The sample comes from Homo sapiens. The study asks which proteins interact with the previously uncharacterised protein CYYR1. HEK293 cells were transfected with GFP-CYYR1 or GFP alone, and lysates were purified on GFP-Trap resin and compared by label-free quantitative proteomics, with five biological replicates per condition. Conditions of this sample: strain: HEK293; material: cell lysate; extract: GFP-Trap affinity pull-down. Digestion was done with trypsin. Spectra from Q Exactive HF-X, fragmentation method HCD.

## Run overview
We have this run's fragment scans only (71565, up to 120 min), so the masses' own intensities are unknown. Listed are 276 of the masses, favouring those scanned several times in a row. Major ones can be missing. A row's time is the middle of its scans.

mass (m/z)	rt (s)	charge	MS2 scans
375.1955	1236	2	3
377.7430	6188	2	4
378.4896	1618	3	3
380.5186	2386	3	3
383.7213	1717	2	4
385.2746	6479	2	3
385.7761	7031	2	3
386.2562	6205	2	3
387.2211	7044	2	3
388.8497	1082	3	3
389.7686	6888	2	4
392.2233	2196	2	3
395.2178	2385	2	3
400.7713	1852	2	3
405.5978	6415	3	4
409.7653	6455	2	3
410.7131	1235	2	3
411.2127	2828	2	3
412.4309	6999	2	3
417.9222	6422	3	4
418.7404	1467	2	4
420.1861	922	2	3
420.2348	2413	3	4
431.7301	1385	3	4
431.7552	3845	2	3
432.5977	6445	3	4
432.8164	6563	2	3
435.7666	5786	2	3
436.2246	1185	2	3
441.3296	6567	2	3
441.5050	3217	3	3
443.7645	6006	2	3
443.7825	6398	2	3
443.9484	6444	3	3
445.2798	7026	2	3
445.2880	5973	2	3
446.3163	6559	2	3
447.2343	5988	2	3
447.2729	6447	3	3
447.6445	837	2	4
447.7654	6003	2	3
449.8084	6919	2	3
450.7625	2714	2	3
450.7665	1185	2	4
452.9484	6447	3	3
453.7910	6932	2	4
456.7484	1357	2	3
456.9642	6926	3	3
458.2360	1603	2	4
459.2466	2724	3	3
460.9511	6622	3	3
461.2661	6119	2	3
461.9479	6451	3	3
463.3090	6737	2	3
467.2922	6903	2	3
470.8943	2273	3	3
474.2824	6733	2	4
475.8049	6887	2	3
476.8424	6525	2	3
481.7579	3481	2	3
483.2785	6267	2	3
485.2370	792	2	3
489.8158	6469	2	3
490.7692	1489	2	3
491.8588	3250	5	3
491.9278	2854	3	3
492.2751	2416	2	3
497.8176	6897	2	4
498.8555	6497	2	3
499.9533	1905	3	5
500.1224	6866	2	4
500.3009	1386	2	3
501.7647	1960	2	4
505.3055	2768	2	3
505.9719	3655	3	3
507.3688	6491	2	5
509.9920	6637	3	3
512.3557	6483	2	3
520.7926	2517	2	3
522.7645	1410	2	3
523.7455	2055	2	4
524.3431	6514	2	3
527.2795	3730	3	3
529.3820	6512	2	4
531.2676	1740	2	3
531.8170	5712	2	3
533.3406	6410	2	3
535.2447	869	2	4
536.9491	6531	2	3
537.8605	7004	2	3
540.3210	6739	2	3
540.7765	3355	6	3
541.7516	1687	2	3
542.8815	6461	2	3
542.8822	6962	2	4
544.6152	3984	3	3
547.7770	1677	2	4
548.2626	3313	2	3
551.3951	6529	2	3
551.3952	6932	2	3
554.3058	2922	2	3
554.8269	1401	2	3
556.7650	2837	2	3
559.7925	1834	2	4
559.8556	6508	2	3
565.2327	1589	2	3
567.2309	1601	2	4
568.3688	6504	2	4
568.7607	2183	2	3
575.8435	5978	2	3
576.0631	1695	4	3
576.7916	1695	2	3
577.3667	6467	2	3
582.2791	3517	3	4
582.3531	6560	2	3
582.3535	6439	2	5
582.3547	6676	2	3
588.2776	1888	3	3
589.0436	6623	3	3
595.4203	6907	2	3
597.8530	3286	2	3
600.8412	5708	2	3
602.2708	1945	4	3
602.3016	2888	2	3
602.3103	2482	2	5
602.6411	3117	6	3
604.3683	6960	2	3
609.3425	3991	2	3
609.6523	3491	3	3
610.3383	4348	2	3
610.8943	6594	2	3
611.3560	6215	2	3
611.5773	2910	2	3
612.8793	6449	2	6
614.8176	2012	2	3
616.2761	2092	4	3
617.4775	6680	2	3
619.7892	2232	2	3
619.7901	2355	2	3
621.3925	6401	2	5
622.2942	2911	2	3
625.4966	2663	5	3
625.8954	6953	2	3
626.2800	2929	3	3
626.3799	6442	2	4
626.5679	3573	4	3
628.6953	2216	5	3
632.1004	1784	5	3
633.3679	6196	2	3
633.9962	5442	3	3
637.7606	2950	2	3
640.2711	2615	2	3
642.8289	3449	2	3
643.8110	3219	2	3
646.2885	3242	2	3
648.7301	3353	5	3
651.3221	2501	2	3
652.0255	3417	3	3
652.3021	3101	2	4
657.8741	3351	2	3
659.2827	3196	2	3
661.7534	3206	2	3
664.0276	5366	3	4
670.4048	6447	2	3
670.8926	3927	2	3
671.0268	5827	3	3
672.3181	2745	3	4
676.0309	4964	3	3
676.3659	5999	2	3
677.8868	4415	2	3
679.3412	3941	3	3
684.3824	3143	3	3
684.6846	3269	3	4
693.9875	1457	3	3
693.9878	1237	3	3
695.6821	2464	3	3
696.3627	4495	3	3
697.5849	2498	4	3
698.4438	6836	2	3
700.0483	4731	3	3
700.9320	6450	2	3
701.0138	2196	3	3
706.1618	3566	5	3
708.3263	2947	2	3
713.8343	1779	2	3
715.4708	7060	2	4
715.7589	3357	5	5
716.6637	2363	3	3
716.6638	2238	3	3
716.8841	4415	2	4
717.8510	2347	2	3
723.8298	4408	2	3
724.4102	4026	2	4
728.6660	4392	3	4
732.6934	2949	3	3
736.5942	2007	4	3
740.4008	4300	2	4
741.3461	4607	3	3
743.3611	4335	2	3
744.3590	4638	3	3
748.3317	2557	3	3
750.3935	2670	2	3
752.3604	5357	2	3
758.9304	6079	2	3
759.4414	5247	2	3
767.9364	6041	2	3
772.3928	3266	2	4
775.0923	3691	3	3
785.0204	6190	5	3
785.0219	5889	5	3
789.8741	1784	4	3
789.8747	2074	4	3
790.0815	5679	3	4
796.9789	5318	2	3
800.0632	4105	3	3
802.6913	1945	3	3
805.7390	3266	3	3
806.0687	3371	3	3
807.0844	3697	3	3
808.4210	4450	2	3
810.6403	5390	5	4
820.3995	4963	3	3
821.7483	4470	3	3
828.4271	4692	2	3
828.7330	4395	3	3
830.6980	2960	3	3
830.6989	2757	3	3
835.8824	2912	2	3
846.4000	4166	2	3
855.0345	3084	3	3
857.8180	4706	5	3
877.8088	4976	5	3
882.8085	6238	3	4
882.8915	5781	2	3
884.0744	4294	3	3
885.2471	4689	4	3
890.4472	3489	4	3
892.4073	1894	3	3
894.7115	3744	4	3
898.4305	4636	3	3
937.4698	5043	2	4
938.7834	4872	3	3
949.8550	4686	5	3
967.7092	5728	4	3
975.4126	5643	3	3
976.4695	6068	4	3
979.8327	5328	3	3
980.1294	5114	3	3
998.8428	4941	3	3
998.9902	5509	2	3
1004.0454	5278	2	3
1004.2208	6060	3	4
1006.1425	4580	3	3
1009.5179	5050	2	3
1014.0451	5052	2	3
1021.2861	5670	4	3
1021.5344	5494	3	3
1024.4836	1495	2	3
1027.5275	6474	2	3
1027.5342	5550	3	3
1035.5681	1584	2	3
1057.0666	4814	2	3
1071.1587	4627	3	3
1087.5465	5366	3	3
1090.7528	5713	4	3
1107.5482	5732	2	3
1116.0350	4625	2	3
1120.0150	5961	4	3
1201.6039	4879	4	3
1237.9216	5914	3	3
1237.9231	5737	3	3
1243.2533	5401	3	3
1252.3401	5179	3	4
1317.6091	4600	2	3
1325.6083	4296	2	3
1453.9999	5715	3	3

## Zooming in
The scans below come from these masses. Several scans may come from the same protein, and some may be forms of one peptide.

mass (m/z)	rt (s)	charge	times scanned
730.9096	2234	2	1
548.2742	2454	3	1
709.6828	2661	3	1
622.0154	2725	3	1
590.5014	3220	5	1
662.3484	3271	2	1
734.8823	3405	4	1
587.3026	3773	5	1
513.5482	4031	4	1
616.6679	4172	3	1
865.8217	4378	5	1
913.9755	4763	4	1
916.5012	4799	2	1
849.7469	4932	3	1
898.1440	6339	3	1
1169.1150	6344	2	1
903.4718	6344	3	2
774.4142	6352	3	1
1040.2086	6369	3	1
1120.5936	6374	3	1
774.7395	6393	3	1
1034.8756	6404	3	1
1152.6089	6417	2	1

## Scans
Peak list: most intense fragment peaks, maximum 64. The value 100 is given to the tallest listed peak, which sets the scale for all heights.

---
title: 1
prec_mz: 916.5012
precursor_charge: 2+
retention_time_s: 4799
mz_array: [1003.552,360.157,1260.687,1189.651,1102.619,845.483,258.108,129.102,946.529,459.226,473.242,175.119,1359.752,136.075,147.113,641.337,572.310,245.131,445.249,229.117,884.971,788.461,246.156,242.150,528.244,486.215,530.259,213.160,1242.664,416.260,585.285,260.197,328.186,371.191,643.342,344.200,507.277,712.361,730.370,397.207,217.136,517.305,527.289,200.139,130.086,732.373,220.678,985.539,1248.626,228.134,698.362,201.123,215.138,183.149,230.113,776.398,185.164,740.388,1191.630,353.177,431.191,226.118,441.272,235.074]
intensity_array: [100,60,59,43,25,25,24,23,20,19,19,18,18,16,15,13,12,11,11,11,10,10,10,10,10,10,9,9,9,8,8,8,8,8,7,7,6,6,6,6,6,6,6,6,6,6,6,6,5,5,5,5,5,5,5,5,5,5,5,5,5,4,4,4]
Peak annotations: {"y1+": 175.119, "y2+": 246.156, "y4+": 416.260, "y5+": 517.305, "y8+": 788.461, "y9+": 845.483, "y10+": 946.529, "y11+": 1003.552, "y12+": 1102.619, "y13+": 1189.651, "y14+": 1260.687, "y15+": 1359.752, "b2+": 229.117, "b3+": 360.157, "b4+": 473.242, "b5+": 572.310, "b6+": 643.342, "y11-H2O+": 985.539, "b7-H2O+": 712.361, "a2+": 201.123, "a4+": 445.249, "internal-LV-CO": 185.164, "internal-LV": 213.160, "internal-TI": 215.138, "internal-ML-CO": 217.136, "internal-GIA": 242.150, "internal-ML": 245.131, "internal-MLV": 344.200, "internal-DMLV": 459.226}
Shortlist:
  LDMLVASVGTGGTITGIAR, probability 0.99
Protein: Cystathionine beta-synthase (CBS, P35520)

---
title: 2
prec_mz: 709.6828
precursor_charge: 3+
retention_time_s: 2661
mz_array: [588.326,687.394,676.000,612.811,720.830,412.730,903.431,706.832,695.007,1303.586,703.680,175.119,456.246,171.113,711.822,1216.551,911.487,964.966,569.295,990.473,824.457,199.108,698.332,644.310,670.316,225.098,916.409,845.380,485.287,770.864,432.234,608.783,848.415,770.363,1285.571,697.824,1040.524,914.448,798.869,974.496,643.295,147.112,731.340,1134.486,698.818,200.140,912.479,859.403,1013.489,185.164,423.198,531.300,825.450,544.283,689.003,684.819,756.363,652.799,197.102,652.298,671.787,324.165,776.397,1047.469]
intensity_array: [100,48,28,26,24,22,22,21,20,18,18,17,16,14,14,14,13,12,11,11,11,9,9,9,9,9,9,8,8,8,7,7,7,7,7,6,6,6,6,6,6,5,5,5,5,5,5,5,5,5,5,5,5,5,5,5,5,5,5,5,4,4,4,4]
Peak annotations: {"y1+": 175.119, "y3+": 432.234, "y4+": 531.300, "y5+": 588.326, "y6+": 687.394, "y7+": 824.457, "y7++": 412.730, "y8+": 911.487, "y8++": 456.246, "y9+": 1040.524, "y10++": 569.295, "y11++": 612.811, "y12++": 670.316, "y16++": 914.448, "y17++": 964.966, "y18++": 1013.489, "y18+++": 676.000, "b2+": 199.108, "b8+": 903.431, "b9+": 990.473, "b11+": 1216.551, "b11++": 608.783, "b12+": 1303.586, "b12++": 652.298, "b13++": 720.830, "b14++": 770.363, "b15++": 798.869, "b16++": 848.415, "b12-H2O+": 1285.571, "b12-H2O++": 643.295, "b13-H2O++": 711.822, "a2+": 171.113, "prec-H2O+++": 703.680, "internal-SH-CO": 197.102, "internal-SH": 225.098, "internal-SHV": 324.165, "b12++ isotope": 652.799, "b14++ isotope": 770.864}
Shortlist:
  TPTNARFDSPESHVGVAWR, probability 0.99
Protein: Cystathionine beta-synthase (CBS, P35520)

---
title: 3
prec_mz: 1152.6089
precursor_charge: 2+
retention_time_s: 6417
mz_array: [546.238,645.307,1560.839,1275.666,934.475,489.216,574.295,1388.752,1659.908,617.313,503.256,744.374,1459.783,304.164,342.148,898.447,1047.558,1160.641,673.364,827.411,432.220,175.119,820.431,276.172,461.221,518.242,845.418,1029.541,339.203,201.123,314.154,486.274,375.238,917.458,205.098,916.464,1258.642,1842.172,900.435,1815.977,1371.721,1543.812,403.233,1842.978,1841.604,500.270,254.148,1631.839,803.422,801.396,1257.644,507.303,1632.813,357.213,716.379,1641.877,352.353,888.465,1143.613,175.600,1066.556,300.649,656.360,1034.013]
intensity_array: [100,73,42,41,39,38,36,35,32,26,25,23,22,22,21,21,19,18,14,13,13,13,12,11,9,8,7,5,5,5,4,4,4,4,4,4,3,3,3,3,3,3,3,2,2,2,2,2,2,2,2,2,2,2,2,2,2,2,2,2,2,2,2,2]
Peak annotations: {"y1+": 175.119, "y2+": 304.164, "y3+": 432.220, "y4+": 503.256, "y5+": 574.295, "y6+": 673.364, "y7+": 820.431, "y8+": 934.475, "y9+": 1047.558, "y10+": 1160.641, "y11+": 1275.666, "y12+": 1388.752, "y13+": 1459.783, "y14+": 1560.839, "y15+": 1659.908, "b3+": 342.148, "b4+": 489.216, "b5+": 546.238, "b6+": 645.307, "b7+": 744.374, "b8+": 845.418, "b9+": 916.464, "b10+": 1029.541, "b12+": 1257.644, "b15+": 1631.839, "y11-NH3+": 1258.642, "y12-NH3+": 1371.721, "y14-NH3+": 1543.812, "b8-H2O+": 827.411, "b9-H2O+": 898.447, "a3+": 314.154, "a4+": 461.221, "a5+": 518.242, "a6+": 617.313, "a7+": 716.379, "a9+": 888.465, "internal-VT": 201.123, "internal-FG": 205.098, "internal-GVVT": 357.213, "internal-VFGV": 403.233}
Shortlist:
  (-17.03)-QMVFGVVTAIDLLNFVAAQER, probability 0.99
Protein: Cystathionine beta-synthase (CBS, P35520)

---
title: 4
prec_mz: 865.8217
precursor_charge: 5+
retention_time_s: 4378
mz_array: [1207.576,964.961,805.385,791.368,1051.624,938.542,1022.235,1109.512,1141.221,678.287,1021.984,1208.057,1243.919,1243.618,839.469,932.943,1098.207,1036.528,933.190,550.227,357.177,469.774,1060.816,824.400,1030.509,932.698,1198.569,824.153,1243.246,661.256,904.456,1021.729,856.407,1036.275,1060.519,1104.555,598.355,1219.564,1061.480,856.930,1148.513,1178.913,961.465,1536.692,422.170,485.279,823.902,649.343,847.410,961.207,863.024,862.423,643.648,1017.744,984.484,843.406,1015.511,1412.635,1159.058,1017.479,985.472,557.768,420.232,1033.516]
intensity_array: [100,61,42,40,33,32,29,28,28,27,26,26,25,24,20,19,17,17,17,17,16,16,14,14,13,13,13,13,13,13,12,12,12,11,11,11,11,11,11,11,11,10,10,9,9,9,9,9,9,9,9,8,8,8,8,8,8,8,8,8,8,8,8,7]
Peak annotations: {"y4+": 422.170, "y5+": 550.227, "y6+": 678.287, "y7+": 791.368, "y8+": 904.456, "y9+": 1033.516, "y10+": 1148.513, "y11+": 1219.564, "y14+": 1536.692, "y33+++": 1243.246, "b4+": 485.279, "b5+": 598.355, "b19++": 1104.555, "b29+++": 1098.207, "b30+++": 1141.221, "b31+++": 1178.913, "y6-NH3+": 661.256, "prec-NH3^5": 862.423, "internal-NEI": 357.177}
Shortlist:
  LKNEIPNSHILDQYRNASNPLAHYDTTADEILQQCDGK, probability 0.90
Protein: Cystathionine beta-synthase (CBS, P35520)

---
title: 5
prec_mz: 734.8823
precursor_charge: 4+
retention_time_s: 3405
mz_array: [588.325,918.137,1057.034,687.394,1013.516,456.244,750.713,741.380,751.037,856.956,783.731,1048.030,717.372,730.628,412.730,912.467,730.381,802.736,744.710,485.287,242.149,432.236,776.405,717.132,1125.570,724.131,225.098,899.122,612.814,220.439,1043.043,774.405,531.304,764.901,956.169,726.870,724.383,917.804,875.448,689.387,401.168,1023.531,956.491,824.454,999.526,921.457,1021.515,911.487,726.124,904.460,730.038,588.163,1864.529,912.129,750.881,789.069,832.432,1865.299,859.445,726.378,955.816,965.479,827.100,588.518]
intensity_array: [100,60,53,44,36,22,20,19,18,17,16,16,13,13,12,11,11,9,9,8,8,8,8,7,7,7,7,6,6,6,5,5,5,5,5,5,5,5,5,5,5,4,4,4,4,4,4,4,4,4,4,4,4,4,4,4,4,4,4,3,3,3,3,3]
Relative to scan 2, this peptide measures about 809.47 Da heavier. Recurring here: scan 2's y4+, y5+, y6+, y7+, y7++, y8+, y8++ and y11++. Shifted by that mass, divided by the ion's charge: scan 2's b11++ to 1013.516 (b19++ here), b12++ to 1057.034 (b20++ here), b13++ to 1125.570 (b21++ here).
Peak annotations: {"y3+": 432.236, "y4+": 531.304, "y5+": 588.325, "y6+": 687.394, "y7+": 824.454, "y7++": 412.730, "y8+": 911.487, "y8++": 456.244, "y11++": 612.814, "y22+++": 832.432, "y23+++": 875.448, "y24+++": 899.122, "y25+++": 918.137, "y26+++": 955.816, "b3+": 242.149, "b16++": 856.956, "b19++": 1013.516, "b20++": 1057.034, "b21++": 1125.570, "b21+++": 750.713, "b22+++": 783.731, "b23+++": 802.736, "b25+++": 859.445, "b26+++": 921.457, "b20-H2O++": 1048.030, "prec-H2O++++": 730.381, "prec-NH3++++": 730.628, "internal-SH": 225.098, "internal-SPES": 401.168}
Shortlist:
  ALGAEIVRTPTNARFDSPESHVGVAWR, probability 0.99
Protein: Cystathionine beta-synthase (CBS, P35520)

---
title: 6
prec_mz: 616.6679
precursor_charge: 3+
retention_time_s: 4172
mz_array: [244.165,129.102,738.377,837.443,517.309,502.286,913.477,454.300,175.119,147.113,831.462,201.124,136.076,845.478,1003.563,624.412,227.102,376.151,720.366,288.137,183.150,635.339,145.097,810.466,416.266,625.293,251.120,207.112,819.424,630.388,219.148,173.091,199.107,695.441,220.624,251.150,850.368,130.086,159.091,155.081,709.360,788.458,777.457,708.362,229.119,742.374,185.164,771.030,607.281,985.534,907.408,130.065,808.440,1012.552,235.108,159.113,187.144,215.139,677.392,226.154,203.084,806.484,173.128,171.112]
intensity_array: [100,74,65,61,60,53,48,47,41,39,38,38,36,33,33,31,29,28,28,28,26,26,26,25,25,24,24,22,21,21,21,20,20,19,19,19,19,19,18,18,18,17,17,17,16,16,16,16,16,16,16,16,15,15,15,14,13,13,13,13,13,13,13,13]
Relative to scan 1, this peptide measures about 15.99 Da heavier. Shared peaks include scan 1's b2+, y1+, y4+, y5+, y8+, y9+ and y11+. Shifted by that mass: that scan's b3+ to 376.151.
Peak annotations: {"y1+": 175.119, "y4+": 416.266, "y5+": 517.309, "y6+": 630.388, "y8+": 788.458, "y9+": 845.478, "y11+": 1003.563, "y11++": 502.286, "b2+": 229.119, "b3+": 376.151, "y11-H2O+": 985.534, "a2+": 201.124}
Shortlist:
  LDM(+15.99)LVASVGTGGTITGIAR, probability 0.99
Protein: Cystathionine beta-synthase (CBS, P35520)

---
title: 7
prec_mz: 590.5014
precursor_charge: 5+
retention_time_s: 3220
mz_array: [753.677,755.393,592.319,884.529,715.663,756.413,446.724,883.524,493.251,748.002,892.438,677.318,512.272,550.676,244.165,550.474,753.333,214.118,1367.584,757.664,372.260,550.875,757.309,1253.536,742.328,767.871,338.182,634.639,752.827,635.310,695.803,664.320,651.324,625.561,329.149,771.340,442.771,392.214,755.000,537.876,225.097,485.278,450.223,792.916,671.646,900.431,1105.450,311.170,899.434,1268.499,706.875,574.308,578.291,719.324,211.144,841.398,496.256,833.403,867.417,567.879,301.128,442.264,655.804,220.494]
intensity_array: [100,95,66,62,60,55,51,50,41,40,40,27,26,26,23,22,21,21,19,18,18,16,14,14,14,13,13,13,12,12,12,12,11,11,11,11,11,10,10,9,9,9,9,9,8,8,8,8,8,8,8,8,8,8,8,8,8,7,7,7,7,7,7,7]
Peak annotations: {"y4+": 392.214, "y11++": 664.320, "y21+++": 833.403, "y23^5": 550.474, "y24^5": 567.879, "b3+": 338.182, "b11++": 655.804, "y23^5 isotope": 550.676, "y23^5 2nd isotope": 550.875}
Shortlist:
  LSHILEM(+15.99)DHFALVVHEQIQYHSTGK, probability 0.60
  another sequence or form, probability 0.40
Protein: Cystathionine beta-synthase (CBS, P35520), if the peptide is right
Looks chimeric with: VNDQEGREEFYVHYVGFNR/4 at m/z 590.28, with b2+ 214.118, y4+ 493.251, y5+ 592.319, y7+ 892.438, b11+ 1367.584

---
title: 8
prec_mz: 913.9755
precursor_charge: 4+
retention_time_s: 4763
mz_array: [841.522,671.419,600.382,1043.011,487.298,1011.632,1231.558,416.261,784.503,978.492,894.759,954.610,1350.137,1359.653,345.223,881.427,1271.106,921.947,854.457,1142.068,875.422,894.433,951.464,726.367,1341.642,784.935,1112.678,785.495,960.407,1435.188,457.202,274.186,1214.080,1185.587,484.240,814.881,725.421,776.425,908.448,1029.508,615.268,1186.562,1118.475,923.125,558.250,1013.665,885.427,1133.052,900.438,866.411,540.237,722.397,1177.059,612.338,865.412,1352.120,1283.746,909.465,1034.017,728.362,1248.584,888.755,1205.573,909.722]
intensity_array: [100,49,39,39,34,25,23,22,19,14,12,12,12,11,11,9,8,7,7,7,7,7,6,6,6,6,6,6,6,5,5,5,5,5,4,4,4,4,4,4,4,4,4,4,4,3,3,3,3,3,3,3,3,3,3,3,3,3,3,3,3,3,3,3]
Peak annotations: {"y2+": 274.186, "y3+": 345.223, "y4+": 416.261, "y5+": 487.298, "y6+": 600.382, "y7+": 671.419, "y8+": 784.503, "y9+": 841.522, "y10+": 954.610, "y11+": 1011.632, "y12+": 1112.678, "y14+": 1283.746, "y17++": 784.935, "b8+": 960.407, "b10+": 1118.475, "b11+": 1231.558, "b12+": 1359.653, "b15++": 814.881, "b16++": 865.412, "b17++": 921.947, "b18++": 978.492, "b19++": 1043.011, "b21++": 1142.068, "b22++": 1185.587, "b23++": 1214.080, "b24++": 1271.106, "b25+++": 881.427, "b26++": 1350.137, "b26+++": 900.438, "b28++": 1435.188, "y17-NH3++": 776.425, "b12-H2O+": 1341.642, "b19-H2O++": 1034.017, "b21-H2O++": 1133.052, "b22-NH3++": 1177.059, "b23-NH3++": 1205.573, "prec-H2O++++": 909.465, "prec-NH3++++": 909.722, "internal-PTSGN": 457.202, "internal-PGDTI": 484.240, "internal-PTSGNT": 558.250}
Shortlist:
  MIEDAERDGTLKPGDTIIEPTSGNTGIGLALAAAVR, probability 0.99
Protein: Cystathionine beta-synthase (CBS, P35520)

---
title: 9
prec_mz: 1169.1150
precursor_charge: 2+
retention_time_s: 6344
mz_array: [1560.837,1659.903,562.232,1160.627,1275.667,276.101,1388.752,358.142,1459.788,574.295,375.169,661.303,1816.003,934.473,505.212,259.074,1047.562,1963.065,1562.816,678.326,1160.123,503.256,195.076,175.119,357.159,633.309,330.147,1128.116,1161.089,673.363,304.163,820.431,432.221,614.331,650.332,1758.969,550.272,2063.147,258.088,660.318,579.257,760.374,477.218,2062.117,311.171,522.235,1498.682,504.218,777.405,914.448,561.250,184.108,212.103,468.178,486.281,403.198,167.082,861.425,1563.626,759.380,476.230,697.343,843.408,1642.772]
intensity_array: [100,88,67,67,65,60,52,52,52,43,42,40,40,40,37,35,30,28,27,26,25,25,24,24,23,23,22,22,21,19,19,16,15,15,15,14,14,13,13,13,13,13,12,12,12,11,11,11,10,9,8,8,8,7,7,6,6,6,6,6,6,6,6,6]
Compared with scan 3, the neutral mass is about 33.01 Da heavier. Recurring here: that scan's y7+, y8+, y9+, y11+, y12+, y13+, y14+ and y15+. Shifted by that mass: scan 3's b3+ to 375.169, b4+ to 522.235, b5+ to 579.257, b6+ to 678.326.
Peak annotations: {"y1+": 175.119, "y2+": 304.163, "y3+": 432.221, "y4+": 503.256, "y5+": 574.295, "y6+": 673.363, "y7+": 820.431, "y8+": 934.473, "y9+": 1047.562, "y11+": 1275.667, "y12+": 1388.752, "y13+": 1459.788, "y14+": 1560.837, "y15+": 1659.903, "y16+": 1758.969, "y17+": 1816.003, "y18+": 1963.065, "y19+": 2062.117, "b2+": 276.101, "b3+": 375.169, "b4+": 522.235, "b5+": 579.257, "b6+": 678.326, "b2-CH4SO+": 212.103, "b2-H2O+": 258.088, "b2-NH3+": 259.074, "b3-CH4SO+": 311.171, "b3-H2O+": 357.159, "b3-NH3+": 358.142, "b4-NH3+": 505.212, "b5-H2O+": 561.250, "b5-NH3+": 562.232, "b6-CH4SO+": 614.331, "b6-H2O+": 660.318, "b6-NH3+": 661.303, "b7-H2O+": 759.380, "b7-NH3+": 760.374, "b8-NH3+": 861.425, "a6+": 650.332, "prec-H2O++": 1160.123, "prec-H2O++ isotope": 1160.627}
Shortlist:
  QM(+15.99)VFGVVTAIDLLNFVAAQER, probability 0.99
Protein: Cystathionine beta-synthase (CBS, P35520)

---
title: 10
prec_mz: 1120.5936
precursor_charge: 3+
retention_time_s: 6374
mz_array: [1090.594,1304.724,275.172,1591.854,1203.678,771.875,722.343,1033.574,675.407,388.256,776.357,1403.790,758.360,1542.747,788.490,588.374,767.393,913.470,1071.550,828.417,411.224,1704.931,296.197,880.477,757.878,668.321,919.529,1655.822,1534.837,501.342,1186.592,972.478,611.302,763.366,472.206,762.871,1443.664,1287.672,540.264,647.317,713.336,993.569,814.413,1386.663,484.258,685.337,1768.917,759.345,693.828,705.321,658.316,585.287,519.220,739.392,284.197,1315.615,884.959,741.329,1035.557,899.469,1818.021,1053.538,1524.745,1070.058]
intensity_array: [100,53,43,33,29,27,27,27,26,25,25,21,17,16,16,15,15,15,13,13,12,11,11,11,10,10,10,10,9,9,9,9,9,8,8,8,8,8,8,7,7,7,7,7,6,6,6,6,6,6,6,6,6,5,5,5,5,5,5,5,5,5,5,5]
Peak annotations: {"y3+": 275.172, "y4+": 388.256, "y5+": 501.342, "y6+": 588.374, "y7+": 675.407, "y8+": 788.490, "y9+": 919.529, "y10+": 1033.574, "y11+": 1090.594, "y12+": 1203.678, "y13+": 1304.724, "y14+": 1403.790, "y15+": 1534.837, "y16+": 1591.854, "y17+": 1704.931, "y18+": 1818.021, "b6+": 705.321, "b7+": 776.357, "b9+": 972.478, "b10+": 1071.550, "b12+": 1315.615, "b12++": 658.316, "b13+": 1386.663, "b13++": 693.828, "b14+": 1443.664, "b14++": 722.343, "b15+": 1542.747, "b15++": 771.875, "b16+": 1655.822, "b16++": 828.417, "b17+": 1768.917, "b17++": 884.959, "b18++": 913.470, "b10-H2O+": 1053.538, "b14-H2O++": 713.336, "b15-H2O+": 1524.745, "b15-H2O++": 762.871, "b15-NH3++": 763.366, "internal-ILG": 284.197, "internal-PVV": 296.197, "internal-PVVD": 411.224, "internal-PVVDE": 540.264, "internal-PVVDEA": 611.302}
Shortlist:
  EKGFDQAPVVDEAGVILGMVTLGNMLSSLLAGK, probability 0.99
Protein: Cystathionine beta-synthase (CBS, P35520)

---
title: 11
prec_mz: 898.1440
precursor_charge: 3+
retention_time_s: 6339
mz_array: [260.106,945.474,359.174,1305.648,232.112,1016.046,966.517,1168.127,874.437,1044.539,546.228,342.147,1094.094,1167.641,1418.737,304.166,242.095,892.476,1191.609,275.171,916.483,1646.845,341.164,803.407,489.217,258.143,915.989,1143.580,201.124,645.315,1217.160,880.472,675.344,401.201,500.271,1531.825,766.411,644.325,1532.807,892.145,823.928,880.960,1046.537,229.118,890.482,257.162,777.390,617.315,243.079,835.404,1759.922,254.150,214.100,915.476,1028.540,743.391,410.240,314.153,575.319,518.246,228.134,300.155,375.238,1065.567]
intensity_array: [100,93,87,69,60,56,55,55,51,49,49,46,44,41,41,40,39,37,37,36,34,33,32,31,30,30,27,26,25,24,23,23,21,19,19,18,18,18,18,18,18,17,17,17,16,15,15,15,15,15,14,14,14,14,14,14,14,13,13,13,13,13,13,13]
Peak annotations: {"y2+": 275.171, "y5+": 675.344, "y6+": 803.407, "y7+": 874.437, "y8+": 945.474, "y9+": 1044.539, "y10+": 1191.609, "y11+": 1305.648, "y12+": 1418.737, "y13+": 1531.825, "y13++": 766.411, "y14+": 1646.845, "y14++": 823.928, "y15+": 1759.922, "y15++": 880.472, "y16++": 915.989, "y17++": 966.517, "y18++": 1016.046, "y19++": 1065.567, "y20++": 1094.094, "y21++": 1167.641, "y22++": 1217.160, "b2+": 260.106, "b3+": 359.174, "y2-H2O+": 257.162, "y2-NH3+": 258.143, "b2-H2O+": 242.095, "b2-NH3+": 243.079, "b3-H2O+": 341.164, "b3-NH3+": 342.147, "b4-NH3+": 489.217, "b6-H2O+": 644.325, "b6-NH3+": 645.315, "b7-H2O+": 743.391, "b9-H2O+": 915.476, "b11-H2O+": 1143.580, "a2+": 232.112, "prec-H2O+++": 892.145, "prec-NH3+++": 892.476, "internal-VT": 201.124, "internal-LN": 228.134, "internal-ID": 229.118, "internal-AID": 300.155, "internal-VFG": 304.166, "internal-TAID": 401.201, "y16++ isotope": 916.483}
Shortlist:
  QMVFGVVTAIDLLNFVAAQERDQK, probability 0.99
Protein: Cystathionine beta-synthase (CBS, P35520)

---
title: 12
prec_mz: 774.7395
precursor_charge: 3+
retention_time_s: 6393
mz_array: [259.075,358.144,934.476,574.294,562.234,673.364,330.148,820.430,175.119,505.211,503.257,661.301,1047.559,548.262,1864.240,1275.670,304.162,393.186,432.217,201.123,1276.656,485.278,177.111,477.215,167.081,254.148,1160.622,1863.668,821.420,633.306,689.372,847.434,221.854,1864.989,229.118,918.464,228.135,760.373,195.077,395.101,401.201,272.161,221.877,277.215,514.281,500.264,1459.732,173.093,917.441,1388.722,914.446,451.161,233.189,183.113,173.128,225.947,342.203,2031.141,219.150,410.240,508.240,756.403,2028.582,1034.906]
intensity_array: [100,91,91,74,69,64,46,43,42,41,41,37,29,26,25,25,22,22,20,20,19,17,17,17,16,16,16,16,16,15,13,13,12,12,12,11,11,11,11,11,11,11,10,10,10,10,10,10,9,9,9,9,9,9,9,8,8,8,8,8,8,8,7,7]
Compared with scan 9, this peptide measures about 15.02 Da lighter. Shared peaks include that scan's y1+, y2+, y3+, y4+, y5+, y6+ and y7+.
Peak annotations: {"y1+": 175.119, "y2+": 304.162, "y3+": 432.217, "y4+": 503.257, "y5+": 574.294, "y6+": 673.364, "y7+": 820.430, "y10+": 1160.622, "b9+": 934.476, "b10+": 1047.559, "b12+": 1275.670, "b9-NH3+": 917.441, "internal-VTA-H2O": 254.148, "internal-VTA": 272.161, "internal-IDL": 342.203, "internal-TAID": 401.201}
Shortlist:
  Q(+0.98)MVFGVVTAIDLLNFVAAQER, probability 0.80
  QMVFGVVTAIDLLNFVAAQER as its M+1 isotope, probability 0.05
  another sequence or form, probability 0.15
Deamidation and a 13C precursor both add about 1 Da.
Protein: Cystathionine beta-synthase (CBS, P35520)

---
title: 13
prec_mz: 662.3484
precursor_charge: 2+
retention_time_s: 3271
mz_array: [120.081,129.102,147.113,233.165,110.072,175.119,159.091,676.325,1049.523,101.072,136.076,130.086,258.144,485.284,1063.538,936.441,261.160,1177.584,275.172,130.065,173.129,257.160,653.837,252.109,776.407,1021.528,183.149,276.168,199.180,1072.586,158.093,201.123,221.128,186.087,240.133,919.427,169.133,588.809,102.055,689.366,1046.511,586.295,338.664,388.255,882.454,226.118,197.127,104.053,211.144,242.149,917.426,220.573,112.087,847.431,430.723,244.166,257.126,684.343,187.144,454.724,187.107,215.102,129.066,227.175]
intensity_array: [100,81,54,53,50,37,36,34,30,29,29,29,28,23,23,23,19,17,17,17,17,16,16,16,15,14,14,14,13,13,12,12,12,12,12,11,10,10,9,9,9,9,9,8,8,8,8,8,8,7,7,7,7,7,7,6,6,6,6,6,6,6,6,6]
Peak annotations: {"y1+": 147.113, "y2+": 275.172, "y3+": 388.255, "y8+": 1063.538, "y9++": 588.809, "b2+": 261.160, "b7+": 936.441, "b8+": 1049.523, "b9+": 1177.584, "y1-H2O+": 129.102, "y1-NH3+": 130.086, "y2-H2O+": 257.160, "y2-NH3+": 258.144, "y8-NH3+": 1046.511, "a2+": 233.165, "a8+": 1021.528, "prec-NH3++": 653.837, "internal-LS-CO": 173.129, "internal-LS": 201.123, "internal-LQ": 242.149, "immonium Q": 101.072, "immonium M": 104.053, "immonium R-NH3": 112.087, "immonium F": 120.081, "immonium W": 159.091}
Shortlist:
  FLSDRWMLQK, probability 0.99
Protein: Cystathionine beta-synthase (CBS, P35520)

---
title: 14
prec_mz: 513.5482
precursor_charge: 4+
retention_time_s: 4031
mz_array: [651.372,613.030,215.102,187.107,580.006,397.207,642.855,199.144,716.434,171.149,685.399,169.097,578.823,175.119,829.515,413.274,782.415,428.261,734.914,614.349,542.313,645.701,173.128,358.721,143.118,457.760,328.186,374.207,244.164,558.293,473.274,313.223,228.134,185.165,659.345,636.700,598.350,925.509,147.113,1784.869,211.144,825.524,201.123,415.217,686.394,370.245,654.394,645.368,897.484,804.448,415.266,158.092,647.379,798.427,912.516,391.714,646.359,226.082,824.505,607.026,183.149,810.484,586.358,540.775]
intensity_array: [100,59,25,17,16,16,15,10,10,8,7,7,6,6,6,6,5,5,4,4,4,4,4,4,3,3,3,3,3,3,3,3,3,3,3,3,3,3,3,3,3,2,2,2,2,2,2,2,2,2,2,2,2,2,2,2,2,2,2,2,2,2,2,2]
Peak annotations: {"y1+": 175.119, "y5+": 558.293, "y6+": 659.345, "y8++": 457.760, "y10++": 578.823, "y11++": 614.349, "y12++": 642.855, "y14++": 734.914, "y15+++": 542.313, "y16+++": 580.006, "y17+++": 613.030, "y18+++": 651.372, "b2+": 215.102, "b6+": 654.394, "b8+": 824.505, "y1-NH3+": 158.092, "y7-NH3+": 798.427, "y8-NH3+": 897.484, "y15-NH3++": 804.448, "a2+": 187.107, "internal-DVL": 328.186}
Shortlist:
  VDVLRALGAEIVRTPTNAR, probability 0.99
Protein: Cystathionine beta-synthase (CBS, P35520)

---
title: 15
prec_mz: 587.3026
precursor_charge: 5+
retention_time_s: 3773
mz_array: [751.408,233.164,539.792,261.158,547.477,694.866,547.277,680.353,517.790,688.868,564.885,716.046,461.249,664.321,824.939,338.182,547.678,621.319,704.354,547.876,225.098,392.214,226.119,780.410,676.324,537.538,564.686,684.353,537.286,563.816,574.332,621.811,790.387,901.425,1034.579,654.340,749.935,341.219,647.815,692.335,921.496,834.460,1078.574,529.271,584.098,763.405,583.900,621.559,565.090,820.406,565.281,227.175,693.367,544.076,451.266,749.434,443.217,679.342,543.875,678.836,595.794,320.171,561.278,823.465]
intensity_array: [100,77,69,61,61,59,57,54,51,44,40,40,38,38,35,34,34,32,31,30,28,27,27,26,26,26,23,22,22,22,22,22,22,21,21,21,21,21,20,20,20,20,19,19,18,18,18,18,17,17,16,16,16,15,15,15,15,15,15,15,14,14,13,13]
Peak annotations: {"y4+": 392.214, "y5+": 529.271, "y6+": 692.335, "y10++": 595.794, "y11++": 664.321, "y11+++": 443.217, "y20+++": 790.387, "y23^5": 547.277, "y24^5": 564.686, "b3+": 338.182, "b4+": 451.266, "b11++": 647.815, "b12++": 704.354, "b3-H2O+": 320.171, "prec-NH3^5": 583.900, "y23^5 isotope": 547.477, "y23^5 2nd isotope": 547.678, "y23^5 3rd isotope": 547.876, "y24^5 isotope": 564.885, "y24^5 2nd isotope": 565.090, "prec-NH3^5 isotope": 584.098}
Shortlist:
  LSHILEMDHFALVVHEQIQYHSTGK, probability 0.90
Protein: Cystathionine beta-synthase (CBS, P35520)
Looks chimeric with: KPGYHAPVALLNDIPQSTEQYDPFAEHRPPK/6 at m/z 586.80, with y3+ 341.219, b6+ 654.340, y7+ 834.460, b9+ 921.496, b10+ 1034.579, y9+ 1078.574

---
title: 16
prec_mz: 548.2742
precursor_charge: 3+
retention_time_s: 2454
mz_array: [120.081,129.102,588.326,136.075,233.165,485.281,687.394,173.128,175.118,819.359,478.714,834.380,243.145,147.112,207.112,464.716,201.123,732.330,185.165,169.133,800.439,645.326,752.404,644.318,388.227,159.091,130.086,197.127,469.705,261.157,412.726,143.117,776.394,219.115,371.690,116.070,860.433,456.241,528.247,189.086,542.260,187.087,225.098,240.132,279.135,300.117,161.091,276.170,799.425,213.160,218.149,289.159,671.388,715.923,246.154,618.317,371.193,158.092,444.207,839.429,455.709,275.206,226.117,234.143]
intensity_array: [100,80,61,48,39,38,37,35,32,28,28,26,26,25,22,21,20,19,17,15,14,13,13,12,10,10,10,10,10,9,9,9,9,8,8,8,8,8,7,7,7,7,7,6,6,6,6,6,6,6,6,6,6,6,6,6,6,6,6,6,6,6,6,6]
Compared with scan 2, the neutral mass is about 484.23 Da lighter. The peaks in common include that scan's y1+, y5+, y6+, y7++ and y8++. Moved by the same mass, divided by the ion's charge: scan 2's b11+ to 732.330 (b6+ here), b12+ to 819.359 (b7+ here), b13++ to 478.714 (b8++ here), b14++ to 528.247 (b9++ here).
Peak annotations: {"y1+": 175.118, "y5+": 588.326, "y6+": 687.394, "y7++": 412.726, "y8++": 456.241, "b6+": 732.330, "b7+": 819.359, "b8++": 478.714, "b9++": 528.247, "y1-NH3+": 158.092, "b8-H2O++": 469.705, "prec-H2O+++": 542.260, "internal-DSP": 300.117, "immonium F": 120.081, "immonium W": 159.091}
Shortlist:
  RFDSPESHVGVAWR, probability 0.85
  another sequence or form, probability 0.15
Protein: Cystathionine beta-synthase (CBS, P35520)

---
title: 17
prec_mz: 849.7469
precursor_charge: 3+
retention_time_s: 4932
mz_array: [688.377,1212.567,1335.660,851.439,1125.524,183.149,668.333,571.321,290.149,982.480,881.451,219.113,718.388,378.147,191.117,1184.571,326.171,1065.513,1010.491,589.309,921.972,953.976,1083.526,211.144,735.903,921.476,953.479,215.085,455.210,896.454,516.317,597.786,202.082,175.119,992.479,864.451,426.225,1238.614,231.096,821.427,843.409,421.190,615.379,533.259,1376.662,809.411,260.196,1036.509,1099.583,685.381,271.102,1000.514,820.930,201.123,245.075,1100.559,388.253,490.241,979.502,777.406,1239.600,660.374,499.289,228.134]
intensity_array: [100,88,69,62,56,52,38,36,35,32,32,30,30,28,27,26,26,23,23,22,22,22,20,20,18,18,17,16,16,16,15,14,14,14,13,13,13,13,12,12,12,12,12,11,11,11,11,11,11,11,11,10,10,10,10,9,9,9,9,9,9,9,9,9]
Peak annotations: {"y2+": 260.196, "y3+": 388.253, "y4+": 516.317, "y5+": 615.379, "y6+": 718.388, "y7+": 881.451, "y8+": 1010.491, "y9+": 1125.524, "y10+": 1238.614, "y11+": 1335.660, "y11++": 668.333, "b4+": 490.241, "b5+": 589.309, "b6+": 688.377, "b7+": 851.439, "b7++": 426.225, "b8+": 982.480, "b9+": 1083.526, "b10+": 1212.567, "y4-NH3+": 499.289, "y8-H2O+": 992.479, "b9-H2O+": 1065.513, "b9-H2O++": 533.259, "b10-H2O++": 597.786, "a10+": 1184.571, "internal-PI-CO": 183.149, "internal-PI": 211.144, "internal-VQ": 228.134, "internal-TE": 231.096, "internal-DE": 245.075, "internal-PID": 326.171, "internal-EPID": 455.210}
Shortlist:
  RGFEVVYMTEPIDEYCVQQLK, probability 0.99
Protein: Heat shock protein HSP 90-beta (HSP90AB1, P08238)

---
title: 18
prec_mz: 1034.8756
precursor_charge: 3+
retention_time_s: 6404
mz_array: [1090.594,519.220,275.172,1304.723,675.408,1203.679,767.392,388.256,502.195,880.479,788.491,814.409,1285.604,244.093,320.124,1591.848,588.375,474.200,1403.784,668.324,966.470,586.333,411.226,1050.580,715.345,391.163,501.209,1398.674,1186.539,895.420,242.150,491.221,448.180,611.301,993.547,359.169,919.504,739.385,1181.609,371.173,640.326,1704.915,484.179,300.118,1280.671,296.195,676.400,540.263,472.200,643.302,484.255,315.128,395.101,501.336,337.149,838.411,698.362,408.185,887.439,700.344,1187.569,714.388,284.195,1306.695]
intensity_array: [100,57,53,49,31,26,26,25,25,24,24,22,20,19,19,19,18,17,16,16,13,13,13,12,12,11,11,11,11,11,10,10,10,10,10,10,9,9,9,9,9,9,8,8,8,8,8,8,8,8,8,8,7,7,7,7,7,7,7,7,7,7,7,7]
Compared with scan 10, this peptide measures about 257.15 Da lighter. Recurring here: scan 10's y7+, y8+, y11+, y12+, y13+, y14+, y16+ and y17+. Moved by the same mass: scan 10's b10+ to 814.409 (b8+ here), b15+ to 1285.604 (b13+ here), b16+ to 1398.674 (b14+ here).
Peak annotations: {"y3+": 275.172, "y4+": 388.256, "y5+": 501.336, "y6+": 588.375, "y7+": 675.408, "y8+": 788.491, "y11+": 1090.594, "y12+": 1203.679, "y13+": 1304.723, "y14+": 1403.784, "y16+": 1591.848, "y17+": 1704.915, "b3+": 320.124, "b4+": 448.180, "b5+": 519.220, "b7+": 715.345, "b8+": 814.409, "b12+": 1186.539, "b13+": 1285.604, "b14+": 1398.674, "b5-H2O+": 501.209, "b5-NH3+": 502.195, "a5+": 491.221, "internal-LAG": 242.150, "internal-DQ": 244.093, "internal-ILG": 284.195, "internal-PVV": 296.195, "internal-DQA": 315.128, "internal-FDQ": 391.163, "internal-PVVD": 411.226, "internal-PVVDE": 540.263, "internal-PVVDEA": 611.301}
Shortlist:
  GFDQAPVVDEAGVILGMVTLGNMLSSLLAGK, probability 0.99
Protein: Cystathionine beta-synthase (CBS, P35520)

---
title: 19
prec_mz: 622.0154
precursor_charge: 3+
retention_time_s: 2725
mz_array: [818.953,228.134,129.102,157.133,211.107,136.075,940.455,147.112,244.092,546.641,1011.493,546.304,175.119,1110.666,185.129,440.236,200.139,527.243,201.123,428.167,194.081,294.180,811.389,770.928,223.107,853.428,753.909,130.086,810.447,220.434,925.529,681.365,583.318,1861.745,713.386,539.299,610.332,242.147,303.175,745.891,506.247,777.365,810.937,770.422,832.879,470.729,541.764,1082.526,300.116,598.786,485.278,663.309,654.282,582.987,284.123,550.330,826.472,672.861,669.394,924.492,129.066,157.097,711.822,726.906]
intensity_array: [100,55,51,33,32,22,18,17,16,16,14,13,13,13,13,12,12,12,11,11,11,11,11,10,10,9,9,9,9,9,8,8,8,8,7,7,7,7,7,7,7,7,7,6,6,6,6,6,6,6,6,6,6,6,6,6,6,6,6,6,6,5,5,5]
Peak annotations: {"y1+": 147.112, "y2+": 294.180, "y4+": 550.330, "y5+": 713.386, "y6+": 826.472, "y7+": 925.529, "y9+": 1110.666, "y11++": 669.394, "y12++": 726.906, "y13++": 770.422, "y14++": 818.953, "y14+++": 546.304, "b2+": 228.134, "b5+": 527.243, "b8+": 811.389, "y1-H2O+": 129.102, "y1-NH3+": 130.086, "y14-NH3++": 810.447, "b2-NH3+": 211.107, "a2+": 200.139, "internal-VG": 157.097, "internal-DQ": 244.092, "internal-PSD": 300.116, "immonium Y": 136.075, "y14+++ isotope": 546.641, "y13++ isotope": 770.928}
Shortlist:
  VQPSDQVGKVIYKQFK, probability 0.99
Protein: Cystathionine beta-synthase (CBS, P35520)
Looks chimeric with: ALQDLENAASGDAAVHQR/3 at m/z 622.64, with y1+ 175.119, b2+ 185.129, y2+ 303.175, y3+ 440.236, y4+ 539.299, y8+ 853.428, y9+ 940.455, y10+ 1011.493, y11+ 1082.526

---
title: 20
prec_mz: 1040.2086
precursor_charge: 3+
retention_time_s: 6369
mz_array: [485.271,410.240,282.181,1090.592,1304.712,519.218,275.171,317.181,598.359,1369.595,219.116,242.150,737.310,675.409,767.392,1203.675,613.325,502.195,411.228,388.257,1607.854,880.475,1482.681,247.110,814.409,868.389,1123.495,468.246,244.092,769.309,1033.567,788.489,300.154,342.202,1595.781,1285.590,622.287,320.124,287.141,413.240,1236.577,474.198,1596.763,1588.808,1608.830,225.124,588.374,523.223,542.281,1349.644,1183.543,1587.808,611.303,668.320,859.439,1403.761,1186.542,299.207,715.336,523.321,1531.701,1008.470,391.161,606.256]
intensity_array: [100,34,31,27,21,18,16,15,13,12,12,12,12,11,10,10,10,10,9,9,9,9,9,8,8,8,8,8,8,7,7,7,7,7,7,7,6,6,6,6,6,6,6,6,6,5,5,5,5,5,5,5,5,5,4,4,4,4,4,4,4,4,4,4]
Against scan 18, this peptide measures about 16.00 Da heavier. The peaks in common include scan 18's y3+, y4+, y6+, y7+, y8+, y11+, y12+ and y13+. Shifted by that mass: that scan's y16+ to 1607.854.
Peak annotations: {"y3+": 275.171, "y4+": 388.257, "y6+": 588.374, "y7+": 675.409, "y8+": 788.489, "y10+": 1033.567, "y11+": 1090.592, "y12+": 1203.675, "y13+": 1304.712, "y16+": 1607.854, "b3+": 320.124, "b5+": 519.218, "b7+": 715.336, "b8+": 814.409, "b12+": 1186.542, "b13+": 1285.590, "y15-NH3++": 767.392, "b5-NH3+": 502.195, "internal-LAG": 242.150, "internal-FDQ": 391.161, "internal-PVVDEA": 611.303}
Shortlist:
  GFDQAPVVDEAGVILGM(+15.99)VTLGNMLSSLLAGK, probability 0.99
Protein: Cystathionine beta-synthase (CBS, P35520)

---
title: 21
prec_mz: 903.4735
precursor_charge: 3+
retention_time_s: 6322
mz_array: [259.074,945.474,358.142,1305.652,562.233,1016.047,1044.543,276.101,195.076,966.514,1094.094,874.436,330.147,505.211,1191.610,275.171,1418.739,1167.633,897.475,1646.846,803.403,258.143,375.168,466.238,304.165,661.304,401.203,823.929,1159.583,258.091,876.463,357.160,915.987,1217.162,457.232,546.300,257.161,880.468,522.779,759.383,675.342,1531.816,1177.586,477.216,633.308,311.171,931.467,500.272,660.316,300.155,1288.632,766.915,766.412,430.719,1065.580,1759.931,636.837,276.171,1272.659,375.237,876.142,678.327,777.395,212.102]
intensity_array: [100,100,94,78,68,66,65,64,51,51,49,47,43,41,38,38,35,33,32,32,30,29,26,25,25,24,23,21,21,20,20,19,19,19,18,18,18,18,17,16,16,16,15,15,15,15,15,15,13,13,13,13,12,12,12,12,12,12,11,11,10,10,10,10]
Against scan 11, the neutral mass is about 15.99 Da heavier. Recurring here: scan 11's y15++, y16++, y17++, y18++, y19++, y20++, y21++ and y22++. Moved by the same mass: that scan's b2+ to 276.101, b3+ to 375.168.
Peak annotations: {"y2+": 275.171, "y4+": 546.300, "y5+": 675.342, "y6+": 803.403, "y7+": 874.436, "y8+": 945.474, "y9+": 1044.543, "y9++": 522.779, "y10+": 1191.610, "y11+": 1305.652, "y12+": 1418.739, "y13+": 1531.816, "y13++": 766.412, "y14+": 1646.846, "y14++": 823.929, "y15+": 1759.931, "y15++": 880.468, "y16++": 915.987, "y17++": 966.514, "y18++": 1016.047, "y19++": 1065.580, "y20++": 1094.094, "y21++": 1167.633, "y22++": 1217.162, "b2+": 276.101, "b3+": 375.168, "b6+": 678.327, "b7+": 777.395, "b11+": 1177.586, "y2-H2O+": 257.161, "y2-NH3+": 258.143, "y11-NH3+": 1288.632, "b2-CH4SO+": 212.102, "b2-H2O+": 258.091, "b2-NH3+": 259.074, "b3-CH4SO+": 311.171, "b3-H2O+": 357.160, "b3-NH3+": 358.142, "b4-NH3+": 505.211, "b5-NH3+": 562.233, "b6-H2O+": 660.316, "b6-NH3+": 661.304, "b7-H2O+": 759.383, "b9-H2O+": 931.467, "b11-H2O+": 1159.583, "b12-H2O+": 1272.659, "prec-H2O+++": 897.475, "internal-AID": 300.155, "internal-VFG": 304.165, "internal-TAID": 401.203, "y13++ isotope": 766.915}
Shortlist:
  QM(+15.99)VFGVVTAIDLLNFVAAQERDQK, probability 0.99
Protein: Cystathionine beta-synthase (CBS, P35520)

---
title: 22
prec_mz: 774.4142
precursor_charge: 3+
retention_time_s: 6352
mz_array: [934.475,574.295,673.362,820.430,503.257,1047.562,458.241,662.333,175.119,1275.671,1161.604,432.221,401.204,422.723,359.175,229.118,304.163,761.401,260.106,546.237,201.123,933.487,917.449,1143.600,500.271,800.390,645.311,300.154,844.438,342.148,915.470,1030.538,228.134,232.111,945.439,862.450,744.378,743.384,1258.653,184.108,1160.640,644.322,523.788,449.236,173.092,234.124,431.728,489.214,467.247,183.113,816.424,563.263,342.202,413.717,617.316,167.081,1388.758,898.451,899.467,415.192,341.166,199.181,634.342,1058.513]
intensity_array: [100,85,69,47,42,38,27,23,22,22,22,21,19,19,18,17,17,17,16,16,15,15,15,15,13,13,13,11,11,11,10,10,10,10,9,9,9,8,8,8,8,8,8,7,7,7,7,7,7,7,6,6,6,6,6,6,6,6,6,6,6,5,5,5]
Relative to scan 9, this peptide measures about 15.99 Da lighter. Shared peaks include that scan's y4+, y5+, y6+, y7+, y8+, y9+, y11+ and y12+. Moved by the same mass: scan 9's b2+ to 260.106, b3+ to 359.175, b5+ to 563.263, b6+ to 662.333.
Peak annotations: {"y1+": 175.119, "y2+": 304.163, "y3+": 432.221, "y4+": 503.257, "y5+": 574.295, "y6+": 673.362, "y7+": 820.430, "y8+": 934.475, "y9+": 1047.562, "y10+": 1160.640, "y11+": 1275.671, "y12+": 1388.758, "b2+": 260.106, "b3+": 359.175, "b5+": 563.263, "b6+": 662.333, "b7+": 761.401, "b8+": 862.450, "b9+": 933.487, "b11+": 1161.604, "y3-NH3+": 415.192, "y8-NH3+": 917.449, "y9-NH3+": 1030.538, "y11-NH3+": 1258.653, "b3-H2O+": 341.166, "b3-NH3+": 342.148, "b4-NH3+": 489.214, "b5-NH3+": 546.237, "b6-H2O+": 644.322, "b6-NH3+": 645.311, "b7-H2O+": 743.384, "b7-NH3+": 744.378, "b8-H2O+": 844.438, "b9-H2O+": 915.470, "b11-H2O+": 1143.600, "a2+": 232.111, "a6+": 634.342, "internal-TA": 173.092, "internal-VT-H2O": 183.113, "internal-VT": 201.123, "internal-LN": 228.134, "internal-ID": 229.118, "internal-AID": 300.154, "internal-IDL": 342.202, "internal-TAID": 401.204}
Shortlist:
  QMVFGVVTAIDLLNFVAAQER, probability 0.99
Protein: Cystathionine beta-synthase (CBS, P35520)

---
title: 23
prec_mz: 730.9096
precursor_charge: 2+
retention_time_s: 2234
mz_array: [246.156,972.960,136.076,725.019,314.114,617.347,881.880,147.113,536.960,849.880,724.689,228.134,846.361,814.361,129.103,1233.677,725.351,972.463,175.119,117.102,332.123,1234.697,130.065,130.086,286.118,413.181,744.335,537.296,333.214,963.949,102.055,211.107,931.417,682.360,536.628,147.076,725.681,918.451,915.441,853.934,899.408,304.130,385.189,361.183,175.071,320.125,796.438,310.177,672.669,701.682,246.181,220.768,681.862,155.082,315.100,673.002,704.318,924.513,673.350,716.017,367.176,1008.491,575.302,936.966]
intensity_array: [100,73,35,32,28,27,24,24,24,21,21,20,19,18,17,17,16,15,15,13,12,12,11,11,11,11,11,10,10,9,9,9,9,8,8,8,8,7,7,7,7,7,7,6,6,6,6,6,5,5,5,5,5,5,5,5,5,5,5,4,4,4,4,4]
Compared with scan 19, the neutral mass is about 403.22 Da lighter. The peaks in common include scan 19's b2+ and y1+. Shifted by that mass, divided by the ion's charge: scan 19's y14++ to 617.347 (y11++ here).
Peak annotations: {"y1+": 147.113, "y2+": 310.177, "y11+": 1233.677, "y11++": 617.347, "b2+": 228.134, "y1-H2O+": 129.103, "y1-NH3+": 130.086, "b2-NH3+": 211.107, "immonium Y": 136.076}
Shortlist:
  VQPSDQVGKVIYK, probability 0.90
Protein: Cystathionine beta-synthase (CBS, P35520)

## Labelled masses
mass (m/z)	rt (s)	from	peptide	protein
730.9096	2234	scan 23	VQPSDQVGKVIYK	CBS
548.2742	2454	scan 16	RFDSPESHVGVAWR	CBS
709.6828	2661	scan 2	TPTNARFDSPESHVGVAWR	CBS
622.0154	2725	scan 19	VQPSDQVGKVIYKQFK	CBS
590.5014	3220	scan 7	LSHILEM(+15.99)DHFALVVHEQIQYHSTGK (uncertain)	CBS, if the peptide is right
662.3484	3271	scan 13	FLSDRWMLQK	CBS
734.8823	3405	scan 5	ALGAEIVRTPTNARFDSPESHVGVAWR	CBS
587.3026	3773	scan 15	LSHILEMDHFALVVHEQIQYHSTGK	CBS
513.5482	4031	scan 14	VDVLRALGAEIVRTPTNAR	CBS
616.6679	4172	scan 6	LDM(+15.99)LVASVGTGGTITGIAR	CBS
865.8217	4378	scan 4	LKNEIPNSHILDQYRNASNPLAHYDTTADEILQQCDGK	CBS
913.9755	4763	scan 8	MIEDAERDGTLKPGDTIIEPTSGNTGIGLALAAAVR	CBS
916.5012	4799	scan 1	LDMLVASVGTGGTITGIAR	CBS
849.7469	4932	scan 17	RGFEVVYMTEPIDEYCVQQLK	HSP90AB1
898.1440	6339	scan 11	QMVFGVVTAIDLLNFVAAQERDQK	CBS
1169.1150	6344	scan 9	QM(+15.99)VFGVVTAIDLLNFVAAQER	CBS
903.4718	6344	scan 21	QM(+15.99)VFGVVTAIDLLNFVAAQERDQK	CBS
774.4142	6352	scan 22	QMVFGVVTAIDLLNFVAAQER	CBS
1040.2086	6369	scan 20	GFDQAPVVDEAGVILGM(+15.99)VTLGNMLSSLLAGK	CBS
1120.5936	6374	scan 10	EKGFDQAPVVDEAGVILGMVTLGNMLSSLLAGK	CBS
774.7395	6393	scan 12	Q(+0.98)MVFGVVTAIDLLNFVAAQER (uncertain)	CBS
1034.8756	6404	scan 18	GFDQAPVVDEAGVILGMVTLGNMLSSLLAGK	CBS
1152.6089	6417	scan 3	(-17.03)-QMVFGVVTAIDLLNFVAAQER	CBS

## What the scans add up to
- Scans 1, 2, 3, 4, 5, 6, 8, 9, 10, 11, 12, 13, 14, 15, 16, 18, 19, 20, 21, 22 and 23: 15 peptides of Cystathionine beta-synthase (CBS, P35520). These scans cover residues 126-161, 178-266, 385-394, 440-488, 499-523 and 528-551 of its 551 residues. Scan 7 may belong here too.